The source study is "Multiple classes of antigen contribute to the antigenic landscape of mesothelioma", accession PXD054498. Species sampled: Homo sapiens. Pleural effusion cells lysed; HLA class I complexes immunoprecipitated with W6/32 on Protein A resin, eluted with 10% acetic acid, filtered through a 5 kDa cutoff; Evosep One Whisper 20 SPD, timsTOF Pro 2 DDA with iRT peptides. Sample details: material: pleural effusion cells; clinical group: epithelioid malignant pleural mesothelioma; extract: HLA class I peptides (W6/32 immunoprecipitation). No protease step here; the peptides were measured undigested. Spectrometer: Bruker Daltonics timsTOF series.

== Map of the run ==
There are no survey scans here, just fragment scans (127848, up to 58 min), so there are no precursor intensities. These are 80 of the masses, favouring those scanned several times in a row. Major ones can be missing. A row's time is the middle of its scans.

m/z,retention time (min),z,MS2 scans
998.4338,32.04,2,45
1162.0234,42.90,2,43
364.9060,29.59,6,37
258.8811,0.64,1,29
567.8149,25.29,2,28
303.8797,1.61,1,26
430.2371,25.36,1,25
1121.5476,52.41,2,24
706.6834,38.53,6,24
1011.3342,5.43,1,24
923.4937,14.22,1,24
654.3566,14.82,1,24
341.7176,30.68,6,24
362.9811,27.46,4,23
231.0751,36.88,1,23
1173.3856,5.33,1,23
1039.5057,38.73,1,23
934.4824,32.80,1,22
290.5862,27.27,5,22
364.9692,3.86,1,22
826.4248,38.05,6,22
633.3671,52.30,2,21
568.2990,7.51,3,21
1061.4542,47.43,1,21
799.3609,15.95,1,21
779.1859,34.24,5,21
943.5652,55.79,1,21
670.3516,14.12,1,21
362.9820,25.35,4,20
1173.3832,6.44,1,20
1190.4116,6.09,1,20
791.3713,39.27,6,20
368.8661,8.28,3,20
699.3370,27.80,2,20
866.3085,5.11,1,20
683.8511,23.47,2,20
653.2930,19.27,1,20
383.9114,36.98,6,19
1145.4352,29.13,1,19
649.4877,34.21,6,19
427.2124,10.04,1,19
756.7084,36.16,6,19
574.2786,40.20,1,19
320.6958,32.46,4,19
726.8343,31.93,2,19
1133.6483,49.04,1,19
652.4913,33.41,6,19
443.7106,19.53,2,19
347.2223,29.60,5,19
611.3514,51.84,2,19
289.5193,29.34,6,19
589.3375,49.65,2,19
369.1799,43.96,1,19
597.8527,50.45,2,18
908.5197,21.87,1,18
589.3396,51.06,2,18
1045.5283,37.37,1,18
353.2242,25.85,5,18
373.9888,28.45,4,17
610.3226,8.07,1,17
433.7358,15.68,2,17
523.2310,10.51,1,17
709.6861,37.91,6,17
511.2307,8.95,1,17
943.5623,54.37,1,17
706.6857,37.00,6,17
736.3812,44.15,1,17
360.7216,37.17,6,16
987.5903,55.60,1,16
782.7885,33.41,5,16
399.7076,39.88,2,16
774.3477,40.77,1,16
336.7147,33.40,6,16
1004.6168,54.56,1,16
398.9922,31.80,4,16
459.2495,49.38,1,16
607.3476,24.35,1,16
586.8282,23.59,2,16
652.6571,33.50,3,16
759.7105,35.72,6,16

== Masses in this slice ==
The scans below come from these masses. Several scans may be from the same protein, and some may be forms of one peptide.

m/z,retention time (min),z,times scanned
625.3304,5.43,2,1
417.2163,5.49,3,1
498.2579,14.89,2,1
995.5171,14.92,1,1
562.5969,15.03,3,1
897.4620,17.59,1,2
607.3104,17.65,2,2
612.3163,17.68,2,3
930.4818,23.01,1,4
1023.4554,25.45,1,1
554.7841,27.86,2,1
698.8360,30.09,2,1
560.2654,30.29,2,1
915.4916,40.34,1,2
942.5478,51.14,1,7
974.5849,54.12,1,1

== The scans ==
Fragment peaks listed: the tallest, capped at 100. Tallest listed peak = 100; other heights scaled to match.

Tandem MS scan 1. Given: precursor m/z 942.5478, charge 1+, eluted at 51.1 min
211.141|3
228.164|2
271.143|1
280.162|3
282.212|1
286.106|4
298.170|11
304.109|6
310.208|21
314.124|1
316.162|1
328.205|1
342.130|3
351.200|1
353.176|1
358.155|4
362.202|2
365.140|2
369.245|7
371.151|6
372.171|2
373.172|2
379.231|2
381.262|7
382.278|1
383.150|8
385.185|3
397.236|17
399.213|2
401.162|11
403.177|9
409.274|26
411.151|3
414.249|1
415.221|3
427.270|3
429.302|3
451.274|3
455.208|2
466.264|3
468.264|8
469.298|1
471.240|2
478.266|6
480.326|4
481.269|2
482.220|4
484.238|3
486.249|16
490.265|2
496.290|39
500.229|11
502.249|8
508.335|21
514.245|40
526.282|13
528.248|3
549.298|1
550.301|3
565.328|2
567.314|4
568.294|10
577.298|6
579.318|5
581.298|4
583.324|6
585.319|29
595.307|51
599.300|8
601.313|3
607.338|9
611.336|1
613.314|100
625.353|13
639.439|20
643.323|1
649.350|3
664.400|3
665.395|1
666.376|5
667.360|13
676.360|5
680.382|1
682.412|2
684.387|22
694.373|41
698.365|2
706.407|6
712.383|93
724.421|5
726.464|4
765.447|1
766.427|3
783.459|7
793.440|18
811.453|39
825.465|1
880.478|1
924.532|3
Peptide: SESPIVVVL (0.99)
Protein: Signal peptidase complex catalytic subunit SEC11A (SEC11A, P67812) (or a close relative)
Labelled peaks:
  211.141 int PI
  280.162 int SPI-H2O
  298.170 int SPI
  304.109 b3
  310.208 int PIV
  373.172 a4
  383.150 b4-H2O
  397.236 int SPIV
  401.162 b4
  409.274 int PIVV
  429.302 y4
  486.249 a5
  514.245 b5
  585.319 a6
  595.307 b6-H2O
  613.314 b6
  639.439 y6
  684.387 a7
  694.373 b7-H2O
  712.383 b7
  726.464 y7
  783.459 a8
  793.440 b8-H2O
  811.453 b8
  924.532 precursor-H2O

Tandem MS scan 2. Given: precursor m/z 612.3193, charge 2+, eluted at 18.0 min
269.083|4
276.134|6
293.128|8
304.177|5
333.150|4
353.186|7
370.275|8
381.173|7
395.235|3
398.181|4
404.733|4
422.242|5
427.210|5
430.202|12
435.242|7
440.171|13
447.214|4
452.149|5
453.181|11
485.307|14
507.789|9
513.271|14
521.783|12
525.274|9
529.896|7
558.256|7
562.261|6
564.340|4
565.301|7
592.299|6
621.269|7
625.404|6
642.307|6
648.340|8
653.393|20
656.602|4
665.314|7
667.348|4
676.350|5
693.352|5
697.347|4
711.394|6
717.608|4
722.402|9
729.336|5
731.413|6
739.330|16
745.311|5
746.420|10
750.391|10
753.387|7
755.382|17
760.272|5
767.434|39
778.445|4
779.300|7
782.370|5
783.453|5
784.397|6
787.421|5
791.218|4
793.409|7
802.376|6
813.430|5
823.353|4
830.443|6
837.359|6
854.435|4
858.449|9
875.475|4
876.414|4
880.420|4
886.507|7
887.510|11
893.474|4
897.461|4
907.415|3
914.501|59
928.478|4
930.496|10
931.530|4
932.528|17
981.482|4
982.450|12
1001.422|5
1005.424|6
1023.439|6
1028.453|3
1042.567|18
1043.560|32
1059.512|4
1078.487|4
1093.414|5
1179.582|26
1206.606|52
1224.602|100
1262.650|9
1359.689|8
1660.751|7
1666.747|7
Peptide: KLKDPANFQY (0.99)
Protein: NAD(P)H dehydrogenase [quinone] 1 (NQO1, P15559)
Labelled peaks:
  333.150 int ANF
  370.275 b3
  430.202 int PANF
  440.171 y3-NH3
  485.307 b4
  513.271 b9-NH3^2
  521.783 b9^2
  558.256 int PANFQ
  564.340 b5-H2O
  625.404 a6
  653.393 b6
  739.330 y6
  750.391 b7-NH3
  767.434 b7
  837.359 y7-NH3
  886.507 a8
  897.461 b8-NH3
  914.501 b8
  982.450 y8
  1042.567 b9
  1078.487 y9-NH3

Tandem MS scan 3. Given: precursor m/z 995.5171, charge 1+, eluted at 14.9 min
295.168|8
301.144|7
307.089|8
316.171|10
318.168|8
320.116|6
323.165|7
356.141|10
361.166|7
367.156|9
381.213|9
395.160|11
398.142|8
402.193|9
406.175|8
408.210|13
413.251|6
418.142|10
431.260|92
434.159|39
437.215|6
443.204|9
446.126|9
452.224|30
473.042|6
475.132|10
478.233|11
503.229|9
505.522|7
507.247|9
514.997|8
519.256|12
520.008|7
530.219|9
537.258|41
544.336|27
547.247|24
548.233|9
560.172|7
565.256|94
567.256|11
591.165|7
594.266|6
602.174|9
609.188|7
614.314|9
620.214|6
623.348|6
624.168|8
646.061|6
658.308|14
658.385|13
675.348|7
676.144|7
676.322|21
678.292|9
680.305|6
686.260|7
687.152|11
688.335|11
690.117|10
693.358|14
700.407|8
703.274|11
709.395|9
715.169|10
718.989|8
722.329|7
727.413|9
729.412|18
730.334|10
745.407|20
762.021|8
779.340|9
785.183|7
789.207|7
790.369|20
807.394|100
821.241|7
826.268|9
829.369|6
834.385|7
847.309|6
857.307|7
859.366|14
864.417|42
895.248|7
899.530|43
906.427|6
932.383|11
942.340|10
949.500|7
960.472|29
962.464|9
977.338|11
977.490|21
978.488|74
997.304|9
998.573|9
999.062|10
Peptide: SYSNIKNGL (0.99)
Protein: Protein transport protein Sec24D (SEC24D, O94855)
Labelled peaks:
  413.251 y4-H2O
  431.260 y4
  434.159 b4-H2O
  478.233 int YSNI
  537.258 a5
  544.336 y5
  547.247 b5-H2O
  548.233 b5-NH3
  565.256 b5
  658.385 y6
  675.348 b6-H2O
  676.322 b6-NH3
  693.358 b6
  727.413 y7-H2O
  745.407 y7
  790.369 b7-NH3
  807.394 b7
  864.417 b8
  977.490 precursor-H2O
  978.488 precursor-NH3

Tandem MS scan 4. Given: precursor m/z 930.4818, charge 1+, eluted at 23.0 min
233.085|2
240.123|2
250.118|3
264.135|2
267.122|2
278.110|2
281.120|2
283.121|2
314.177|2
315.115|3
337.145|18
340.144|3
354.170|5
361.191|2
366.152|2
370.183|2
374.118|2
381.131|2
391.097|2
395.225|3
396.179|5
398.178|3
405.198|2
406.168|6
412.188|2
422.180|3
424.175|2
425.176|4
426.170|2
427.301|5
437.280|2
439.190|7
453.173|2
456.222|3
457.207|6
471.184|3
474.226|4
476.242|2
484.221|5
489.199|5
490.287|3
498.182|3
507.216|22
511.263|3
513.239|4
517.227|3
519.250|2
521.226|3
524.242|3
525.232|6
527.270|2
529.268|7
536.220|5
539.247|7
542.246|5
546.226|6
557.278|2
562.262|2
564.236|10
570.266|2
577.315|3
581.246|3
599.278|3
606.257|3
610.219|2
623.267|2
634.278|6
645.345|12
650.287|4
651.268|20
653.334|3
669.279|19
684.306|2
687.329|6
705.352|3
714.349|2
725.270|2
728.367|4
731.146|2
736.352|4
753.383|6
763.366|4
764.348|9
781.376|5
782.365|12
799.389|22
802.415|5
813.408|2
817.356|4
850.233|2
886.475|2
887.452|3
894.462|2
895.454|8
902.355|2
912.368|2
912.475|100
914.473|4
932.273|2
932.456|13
Peptide: QPQSTGSLL (0.99)
Protein: RNA polymerase II elongation factor ELL (ELL, P55199)
Labelled peaks:
  354.170 b3
  424.175 b4-NH3
  490.287 y5
  524.242 b5-H2O
  525.232 b5-NH3
  542.246 b5
  577.315 y6
  581.246 b6-H2O
  599.278 b6
  669.279 b7-NH3
  705.352 y7
  781.376 b8-H2O
  782.365 b8-NH3
  799.389 b8
  802.415 y8
  912.475 precursor-H2O

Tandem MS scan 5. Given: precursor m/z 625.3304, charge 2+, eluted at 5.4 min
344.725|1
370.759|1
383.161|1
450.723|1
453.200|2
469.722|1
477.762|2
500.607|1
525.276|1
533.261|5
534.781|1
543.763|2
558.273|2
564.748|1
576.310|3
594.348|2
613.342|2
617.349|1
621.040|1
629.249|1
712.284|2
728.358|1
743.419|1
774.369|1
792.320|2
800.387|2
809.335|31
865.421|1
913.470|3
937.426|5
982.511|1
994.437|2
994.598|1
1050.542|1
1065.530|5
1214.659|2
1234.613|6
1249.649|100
Peptide: AIKKPSGDDRY (0.99)
Protein: Interleukin-1 receptor-associated kinase 4 (IRAK4, Q9NWZ3)
Labelled peaks:
  453.200 y3
  533.261 y9^2
  534.781 b10^2
  712.284 y6
  792.320 y7-NH3
  809.335 y7
  937.426 y8
  1050.542 b10-H2O
  1065.530 y9
  1249.649 precursor

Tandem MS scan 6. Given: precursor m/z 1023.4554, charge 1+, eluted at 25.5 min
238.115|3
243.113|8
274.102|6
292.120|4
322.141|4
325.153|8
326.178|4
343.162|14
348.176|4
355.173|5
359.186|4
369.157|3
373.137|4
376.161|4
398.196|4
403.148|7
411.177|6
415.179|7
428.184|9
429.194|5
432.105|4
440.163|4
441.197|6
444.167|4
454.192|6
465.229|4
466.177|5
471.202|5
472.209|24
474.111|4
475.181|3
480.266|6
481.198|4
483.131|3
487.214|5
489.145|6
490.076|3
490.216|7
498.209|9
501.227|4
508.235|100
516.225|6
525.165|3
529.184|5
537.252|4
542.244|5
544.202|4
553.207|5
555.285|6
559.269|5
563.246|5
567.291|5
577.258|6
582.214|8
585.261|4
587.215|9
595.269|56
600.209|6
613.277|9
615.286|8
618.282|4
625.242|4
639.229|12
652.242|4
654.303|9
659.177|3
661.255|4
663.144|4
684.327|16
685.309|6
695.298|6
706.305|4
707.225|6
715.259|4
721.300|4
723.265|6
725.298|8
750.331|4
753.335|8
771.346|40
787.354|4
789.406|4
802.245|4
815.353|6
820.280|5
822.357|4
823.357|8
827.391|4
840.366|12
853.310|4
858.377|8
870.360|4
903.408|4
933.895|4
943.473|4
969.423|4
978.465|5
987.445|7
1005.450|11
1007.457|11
Peptide: GEIESPASSF (0.99)
Protein: Integrin beta-5 (ITGB5, P18084)
Labelled peaks:
  322.141 y3-H2O
  343.162 int SPAS
  429.194 b4
  508.235 y5
  516.225 b5
  577.258 y6-H2O
  595.269 y6
  613.277 b6
  753.335 b8-H2O
  771.346 b8
  840.366 b9-H2O
  858.377 b9
  1005.450 precursor-H2O

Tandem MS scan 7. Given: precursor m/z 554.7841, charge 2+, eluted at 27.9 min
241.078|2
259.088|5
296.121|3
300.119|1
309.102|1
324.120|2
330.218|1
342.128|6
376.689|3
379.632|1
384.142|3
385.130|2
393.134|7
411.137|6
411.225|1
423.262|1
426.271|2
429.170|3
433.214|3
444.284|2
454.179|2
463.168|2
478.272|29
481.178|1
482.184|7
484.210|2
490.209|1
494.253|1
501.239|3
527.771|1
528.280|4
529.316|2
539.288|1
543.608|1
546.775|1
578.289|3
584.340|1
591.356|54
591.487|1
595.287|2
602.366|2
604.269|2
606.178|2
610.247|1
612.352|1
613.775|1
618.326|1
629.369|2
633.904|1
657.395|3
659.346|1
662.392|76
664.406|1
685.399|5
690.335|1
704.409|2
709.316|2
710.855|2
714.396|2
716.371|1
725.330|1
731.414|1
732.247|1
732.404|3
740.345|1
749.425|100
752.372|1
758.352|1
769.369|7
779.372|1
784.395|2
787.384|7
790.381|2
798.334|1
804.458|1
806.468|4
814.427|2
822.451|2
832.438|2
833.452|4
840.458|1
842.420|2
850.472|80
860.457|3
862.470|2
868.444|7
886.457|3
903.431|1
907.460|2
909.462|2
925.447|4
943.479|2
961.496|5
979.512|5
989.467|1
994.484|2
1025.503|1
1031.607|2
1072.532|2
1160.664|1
Peptide: EETSAIRVGF (0.99)
Protein: Protein transport protein Sec24D (SEC24D, O94855)
Labelled peaks:
  241.078 b2-H2O
  259.088 b2
  342.128 b3-H2O
  478.272 y4
  591.356 y5
  662.392 y6
  731.414 y7-H2O
  732.404 y7-NH3
  749.425 y7
  769.369 b7-H2O
  787.384 b7
  833.452 y8-NH3
  850.472 y8
  868.444 b8-H2O
  886.457 b8
  943.479 b9
  961.496 y9-H2O
  979.512 y9

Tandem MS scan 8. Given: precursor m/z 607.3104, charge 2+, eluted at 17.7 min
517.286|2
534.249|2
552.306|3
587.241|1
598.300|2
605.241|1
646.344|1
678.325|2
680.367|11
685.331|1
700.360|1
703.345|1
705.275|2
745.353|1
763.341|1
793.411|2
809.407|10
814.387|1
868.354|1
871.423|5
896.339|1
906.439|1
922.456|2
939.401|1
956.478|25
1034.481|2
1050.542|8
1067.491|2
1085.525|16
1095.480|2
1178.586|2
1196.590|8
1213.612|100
Peptide: KEFEGATLRY (0.99)
Protein: Amyloid beta precursor protein binding family B member 2 (APBB2, Q92870)
Labelled peaks:
  534.249 b4
  552.306 y4
  598.300 precursor-H2O^2
  680.367 y6
  745.353 b7-H2O
  763.341 b7
  809.407 y7
  956.478 y8
  1067.491 y9-H2O
  1085.525 y9
  1213.612 precursor

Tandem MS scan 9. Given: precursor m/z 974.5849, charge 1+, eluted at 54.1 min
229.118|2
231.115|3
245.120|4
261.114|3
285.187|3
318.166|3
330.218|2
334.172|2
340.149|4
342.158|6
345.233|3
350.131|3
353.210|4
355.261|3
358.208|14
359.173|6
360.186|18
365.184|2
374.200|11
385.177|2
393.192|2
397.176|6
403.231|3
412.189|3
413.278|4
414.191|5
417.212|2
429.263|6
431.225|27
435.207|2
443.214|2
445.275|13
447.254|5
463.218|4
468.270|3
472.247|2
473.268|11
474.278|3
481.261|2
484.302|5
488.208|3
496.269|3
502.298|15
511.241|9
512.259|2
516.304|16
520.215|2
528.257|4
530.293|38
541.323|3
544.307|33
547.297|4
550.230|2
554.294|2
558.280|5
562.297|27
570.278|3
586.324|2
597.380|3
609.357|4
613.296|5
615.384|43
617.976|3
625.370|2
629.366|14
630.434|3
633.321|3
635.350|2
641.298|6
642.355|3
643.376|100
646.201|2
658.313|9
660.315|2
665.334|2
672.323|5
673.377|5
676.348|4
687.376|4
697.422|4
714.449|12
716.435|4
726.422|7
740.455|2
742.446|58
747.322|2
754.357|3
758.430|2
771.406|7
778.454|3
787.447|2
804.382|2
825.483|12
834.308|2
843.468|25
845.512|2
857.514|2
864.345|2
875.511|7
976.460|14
Peptide: VPYIGIVTI (0.99)
Protein: Signal peptidase complex catalytic subunit SEC11A (SEC11A, P67812)
Labelled peaks:
  334.172 int YIG
  360.186 b3
  374.200 int PYI
  431.225 int PYIG
  445.275 a4
  447.254 int YIGI
  473.268 b4
  474.278 b4 isotope
  484.302 y5-H2O
  502.298 y5
  512.259 b5-H2O
  530.293 b5
  544.307 int PYIGI
  597.380 y6-H2O
  615.384 y6
  625.370 b6-H2O
  643.376 b6
  714.449 a7
  742.446 b7
  778.454 y7
  825.483 b8-H2O
  843.468 b8
  857.514 y8-H2O
  875.511 y8
Probable co-eluting peptide: AEVNPFLW (1+), giving b4 414.191, b5 511.241, y4 562.297, b6 658.313

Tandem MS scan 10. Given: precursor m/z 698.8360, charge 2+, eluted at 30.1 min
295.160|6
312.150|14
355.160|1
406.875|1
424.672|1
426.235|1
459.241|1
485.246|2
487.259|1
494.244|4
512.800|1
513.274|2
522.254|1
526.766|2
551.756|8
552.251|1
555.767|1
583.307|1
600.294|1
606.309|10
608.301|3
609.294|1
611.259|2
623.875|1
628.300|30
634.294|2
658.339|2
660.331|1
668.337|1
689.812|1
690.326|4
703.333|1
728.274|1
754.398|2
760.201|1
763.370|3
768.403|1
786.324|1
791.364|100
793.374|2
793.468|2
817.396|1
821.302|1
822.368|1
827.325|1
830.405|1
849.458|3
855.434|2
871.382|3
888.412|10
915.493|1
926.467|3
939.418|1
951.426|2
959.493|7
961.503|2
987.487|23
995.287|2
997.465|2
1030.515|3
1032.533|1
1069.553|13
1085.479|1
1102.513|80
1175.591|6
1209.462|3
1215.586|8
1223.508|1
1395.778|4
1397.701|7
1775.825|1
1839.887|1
Peptide: RQVEDYPVDLY (0.85) / RQVEDYPVDIY (0.10)
Protein: Integrin beta-5 (ITGB5, P18084) (or a close relative)
Labelled peaks under the best match:
  295.160 y2
  312.150 int PVD
  485.246 b8-H2O^2
  494.244 b8^2
  513.274 b4
  551.756 b9^2
  552.251 b9^2 isotope
  606.309 y5
  608.301 b10^2
  628.300 b5
  690.326 precursor-NH3^2
  763.370 a6
  791.364 b6
  871.382 b7-NH3
  888.412 b7
  959.493 a8
  987.487 b8
  1085.479 b9-NH3
  1102.513 b9
  1215.586 b10

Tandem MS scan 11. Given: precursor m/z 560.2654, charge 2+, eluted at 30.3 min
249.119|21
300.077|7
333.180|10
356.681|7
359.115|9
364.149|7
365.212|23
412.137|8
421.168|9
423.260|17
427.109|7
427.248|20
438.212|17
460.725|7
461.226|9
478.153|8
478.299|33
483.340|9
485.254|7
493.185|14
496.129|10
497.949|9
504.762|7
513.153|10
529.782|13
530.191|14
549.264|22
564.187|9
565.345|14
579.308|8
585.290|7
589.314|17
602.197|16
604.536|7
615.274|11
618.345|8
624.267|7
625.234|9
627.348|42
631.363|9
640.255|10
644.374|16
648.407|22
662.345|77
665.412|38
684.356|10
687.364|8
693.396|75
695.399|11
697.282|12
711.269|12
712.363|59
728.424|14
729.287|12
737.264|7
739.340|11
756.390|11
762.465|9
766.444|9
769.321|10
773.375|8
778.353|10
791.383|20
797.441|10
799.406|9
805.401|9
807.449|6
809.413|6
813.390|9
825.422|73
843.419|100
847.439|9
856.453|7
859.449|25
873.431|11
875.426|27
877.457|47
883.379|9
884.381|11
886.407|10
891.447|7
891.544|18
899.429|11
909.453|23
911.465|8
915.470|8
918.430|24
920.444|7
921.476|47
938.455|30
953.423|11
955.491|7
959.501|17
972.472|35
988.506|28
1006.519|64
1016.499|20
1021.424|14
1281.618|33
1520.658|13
Peptide: FESEFGKIY (0.99)
Protein: Integrin beta-5 (ITGB5, P18084)
Labelled peaks:
  249.119 a2
  364.149 b3
  421.168 int SEFG
  423.260 y3
  460.725 b8-H2O^2
  461.226 b8-NH3^2
  493.185 b4
  627.348 y5
  640.255 b5
  697.282 b6
  756.390 y6
  825.422 y7-H2O
  843.419 y7
  920.444 b8-H2O
  938.455 b8
  972.472 y8
Probable co-eluting peptide: NEDNGIIKAF (2+), giving b3 359.115, y3 365.212, y4 478.299, y6 648.407, b9 955.491, y9 1006.519

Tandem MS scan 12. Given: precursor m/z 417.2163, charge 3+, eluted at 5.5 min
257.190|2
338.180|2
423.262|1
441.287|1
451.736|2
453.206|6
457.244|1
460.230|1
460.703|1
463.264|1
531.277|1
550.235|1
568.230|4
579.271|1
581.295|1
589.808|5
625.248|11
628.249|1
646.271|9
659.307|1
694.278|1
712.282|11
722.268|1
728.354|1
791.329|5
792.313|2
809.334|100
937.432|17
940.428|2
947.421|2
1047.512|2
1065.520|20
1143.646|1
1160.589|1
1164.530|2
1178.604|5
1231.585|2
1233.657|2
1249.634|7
The same neutral mass as scan 5, at another charge and at about the same time. Shared peaks include that scan's y3, y6, y7, y8 and y9.
Peptide: AIKKPSGDDRY (0.99)
Protein: Interleukin-1 receptor-associated kinase 4 (IRAK4, Q9NWZ3)
Labelled peaks:
  257.190 int KK
  338.180 y2
  453.206 y3
  460.703 y8-NH3^2
  568.230 y4
  581.295 y10-NH3^2
  589.808 y10^2
  625.248 y5
  694.278 y6-H2O
  712.282 y6
  791.329 y7-H2O
  792.313 y7-NH3
  809.334 y7
  937.432 y8
  1047.512 y9-H2O
  1065.520 y9
  1160.589 y10-H2O
  1178.604 y10
  1249.634 precursor

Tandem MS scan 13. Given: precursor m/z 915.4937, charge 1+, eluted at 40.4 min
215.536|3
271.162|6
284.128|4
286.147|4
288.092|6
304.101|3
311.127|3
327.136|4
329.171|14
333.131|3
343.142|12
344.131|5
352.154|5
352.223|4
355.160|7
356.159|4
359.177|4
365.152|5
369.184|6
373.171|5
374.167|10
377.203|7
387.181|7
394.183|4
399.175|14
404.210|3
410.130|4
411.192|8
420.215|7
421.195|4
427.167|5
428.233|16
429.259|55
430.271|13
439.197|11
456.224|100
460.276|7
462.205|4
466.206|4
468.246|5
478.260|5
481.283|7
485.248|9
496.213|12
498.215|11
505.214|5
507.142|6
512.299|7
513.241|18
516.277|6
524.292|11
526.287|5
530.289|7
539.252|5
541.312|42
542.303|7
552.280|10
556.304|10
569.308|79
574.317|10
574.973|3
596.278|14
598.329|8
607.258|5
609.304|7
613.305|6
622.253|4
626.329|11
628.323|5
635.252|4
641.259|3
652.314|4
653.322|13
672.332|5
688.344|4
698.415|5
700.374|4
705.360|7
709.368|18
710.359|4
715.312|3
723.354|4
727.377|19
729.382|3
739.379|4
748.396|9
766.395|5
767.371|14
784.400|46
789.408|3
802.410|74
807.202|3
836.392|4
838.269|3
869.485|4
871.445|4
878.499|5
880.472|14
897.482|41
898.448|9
Peptide: IPMNIGTGL (0.99)
Protein: DNA-directed RNA polymerase III subunit RPC1 (POLR3A, O14802)
Labelled peaks:
  343.142 int PMN
  359.177 int MNI
  428.233 a4
  439.197 b4-NH3
  456.224 b4
  460.276 y5
  513.241 int PMNIG
  541.312 a5
  552.280 b5-NH3
  556.304 y6-H2O
  569.308 b5
  574.317 y6
  598.329 a6
  609.304 b6-NH3
  626.329 b6
  705.360 y7
  709.368 b7-H2O
  710.359 b7-NH3
  727.377 b7
  766.395 b8-H2O
  767.371 b8-NH3
  784.400 b8
  802.410 y8
  897.482 precursor-H2O

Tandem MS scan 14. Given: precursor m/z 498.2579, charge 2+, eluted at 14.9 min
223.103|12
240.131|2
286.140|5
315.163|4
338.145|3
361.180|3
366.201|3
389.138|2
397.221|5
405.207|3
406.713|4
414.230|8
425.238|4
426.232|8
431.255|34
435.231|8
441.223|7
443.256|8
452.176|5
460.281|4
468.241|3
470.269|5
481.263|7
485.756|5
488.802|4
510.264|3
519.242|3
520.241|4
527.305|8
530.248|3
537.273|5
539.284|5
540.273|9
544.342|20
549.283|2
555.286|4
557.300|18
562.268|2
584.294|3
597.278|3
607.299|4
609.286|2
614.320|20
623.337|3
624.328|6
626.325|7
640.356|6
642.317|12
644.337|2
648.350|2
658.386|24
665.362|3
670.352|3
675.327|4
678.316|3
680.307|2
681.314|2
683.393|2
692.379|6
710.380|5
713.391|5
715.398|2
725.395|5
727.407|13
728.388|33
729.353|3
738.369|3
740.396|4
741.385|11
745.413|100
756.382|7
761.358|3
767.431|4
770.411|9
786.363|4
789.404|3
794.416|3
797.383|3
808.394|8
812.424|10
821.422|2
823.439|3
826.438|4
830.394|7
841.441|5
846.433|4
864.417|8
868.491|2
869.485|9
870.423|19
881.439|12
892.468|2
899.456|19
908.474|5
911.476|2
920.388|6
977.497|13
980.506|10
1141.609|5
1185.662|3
The same neutral mass as scan 3, at another charge and at about the same time. Recurring here: that scan's b8, y4, y5, y6 and y7.
Peptide: SYSNIKNGL (0.99)
Protein: Protein transport protein Sec24D (SEC24D, O94855)
Labelled peaks:
  223.103 a2
  286.140 y3-NH3
  315.163 int SNI
  414.230 y4-NH3
  431.255 y4
  443.256 int SNIK
  452.176 b4
  470.269 int NIKN
  527.305 y5-NH3
  544.342 y5
  658.386 y6
  727.407 y7-H2O
  728.388 y7-NH3
  745.413 y7
  864.417 b8
  908.474 y8

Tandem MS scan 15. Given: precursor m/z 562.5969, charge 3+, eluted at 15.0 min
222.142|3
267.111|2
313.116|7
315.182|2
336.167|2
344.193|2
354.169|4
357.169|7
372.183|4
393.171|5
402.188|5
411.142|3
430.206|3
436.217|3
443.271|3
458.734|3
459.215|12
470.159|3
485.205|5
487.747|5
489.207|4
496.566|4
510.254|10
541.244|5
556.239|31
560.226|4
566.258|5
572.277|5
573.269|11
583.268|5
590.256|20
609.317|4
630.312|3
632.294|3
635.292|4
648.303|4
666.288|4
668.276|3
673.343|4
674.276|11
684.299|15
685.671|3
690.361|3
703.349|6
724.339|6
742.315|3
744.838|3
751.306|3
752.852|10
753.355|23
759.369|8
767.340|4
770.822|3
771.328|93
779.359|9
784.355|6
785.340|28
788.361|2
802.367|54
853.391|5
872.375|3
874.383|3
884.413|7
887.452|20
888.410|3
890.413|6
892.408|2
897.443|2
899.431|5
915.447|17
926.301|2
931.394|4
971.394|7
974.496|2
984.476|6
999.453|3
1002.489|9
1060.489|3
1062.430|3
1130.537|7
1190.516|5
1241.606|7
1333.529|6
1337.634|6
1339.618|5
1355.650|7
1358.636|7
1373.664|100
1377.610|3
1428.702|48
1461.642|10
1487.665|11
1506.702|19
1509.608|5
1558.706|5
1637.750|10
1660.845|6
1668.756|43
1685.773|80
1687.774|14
Peptide: KWKDEDISQKDMY (0.99)
Protein: Holocytochrome c-type synthase (HCCS, P53701)
Labelled peaks:
  222.142 b3^2
  313.116 y2
  315.182 b2
  344.193 int SQK
  372.183 int QKD
  393.171 b6-NH3^2
  430.206 int WKD
  443.271 b3
  459.215 int SQKD
  556.239 y4
  666.288 y5-H2O
  684.299 y5
  752.852 b12^2
  770.822 y12-NH3^2
  771.328 y6
  779.359 y12^2
  784.355 b6-H2O
  785.340 b6-NH3
  802.367 b6
  884.413 y7
  887.452 a7
  897.443 b7-H2O
  915.447 b7
  974.496 a8
  984.476 b8-H2O
  999.453 y8
  1002.489 b8
  1130.537 b9
  1241.606 b10-NH3
  1355.650 b11-H2O
  1373.664 b11
  1487.665 b12-NH3
  1685.773 precursor

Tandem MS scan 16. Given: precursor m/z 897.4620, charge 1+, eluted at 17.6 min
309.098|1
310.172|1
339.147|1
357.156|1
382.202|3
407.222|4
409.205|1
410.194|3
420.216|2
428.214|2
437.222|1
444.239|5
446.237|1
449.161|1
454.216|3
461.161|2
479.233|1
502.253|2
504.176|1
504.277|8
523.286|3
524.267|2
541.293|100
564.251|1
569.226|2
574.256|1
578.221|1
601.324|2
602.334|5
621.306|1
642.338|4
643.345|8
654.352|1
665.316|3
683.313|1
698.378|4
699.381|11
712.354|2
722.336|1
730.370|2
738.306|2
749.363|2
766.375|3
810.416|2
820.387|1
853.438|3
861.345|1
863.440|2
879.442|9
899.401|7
Peptide: SPATPPNTL (0.99)
Protein: Amyloid beta precursor protein binding family B member 2 (APBB2, Q92870)
Labelled peaks:
  410.194 int TPPN
  444.239 y4
  454.216 b5
  523.286 y5-H2O
  524.267 y5-NH3
  541.293 y5
  642.338 y6
  665.316 b7
  766.375 b8
  810.416 y8
  879.442 precursor-H2O

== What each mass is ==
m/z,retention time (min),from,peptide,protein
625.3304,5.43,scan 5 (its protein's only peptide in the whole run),AIKKPSGDDRY,IRAK4 (rests on one peptide)
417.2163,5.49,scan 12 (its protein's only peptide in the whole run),AIKKPSGDDRY,IRAK4 (rests on one peptide)
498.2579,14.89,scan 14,SYSNIKNGL,SEC24D
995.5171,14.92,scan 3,SYSNIKNGL,SEC24D
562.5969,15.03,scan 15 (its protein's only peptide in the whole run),KWKDEDISQKDMY,HCCS (rests on one peptide)
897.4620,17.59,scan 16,SPATPPNTL,APBB2
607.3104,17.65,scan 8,KEFEGATLRY,APBB2
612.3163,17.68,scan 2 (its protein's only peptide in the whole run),KLKDPANFQY,NQO1 (rests on one peptide)
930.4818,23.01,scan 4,QPQSTGSLL,ELL
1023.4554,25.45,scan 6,GEIESPASSF,ITGB5
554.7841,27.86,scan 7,EETSAIRVGF,SEC24D
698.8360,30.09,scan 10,RQVEDYPVDLY,ITGB5 (or a close relative)
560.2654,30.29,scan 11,FESEFGKIY,ITGB5
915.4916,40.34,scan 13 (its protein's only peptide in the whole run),IPMNIGTGL,POLR3A (rests on one peptide)
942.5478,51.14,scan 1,SESPIVVVL,SEC11A (or a close relative)
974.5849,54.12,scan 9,VPYIGIVTI,SEC11A

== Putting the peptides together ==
- Scans 1 and 9: 2 peptides of Signal peptidase complex catalytic subunit SEC11A (SEC11A, P67812). These scans cover residues 45-53 and 146-154 of its 179 residues. 1 of the peptides could also come from a close relative.
- Scans 3, 7 and 14: 2 peptides of Protein transport protein Sec24D (SEC24D, O94855). These scans cover residues 449-457 and 478-487 of its 1032 residues.
- Scans 6, 10 and 11: 3 peptides of Integrin beta-5 (ITGB5, P18084). These scans cover residues 77-86, 131-141 and 536-544 of its 799 residues. 1 of the peptides could also come from a close relative.
- Scans 8 and 16: 2 peptides of Amyloid beta precursor protein binding family B member 2 (APBB2, Q92870). These scans cover residues 31-39 and 382-391 of its 758 residues.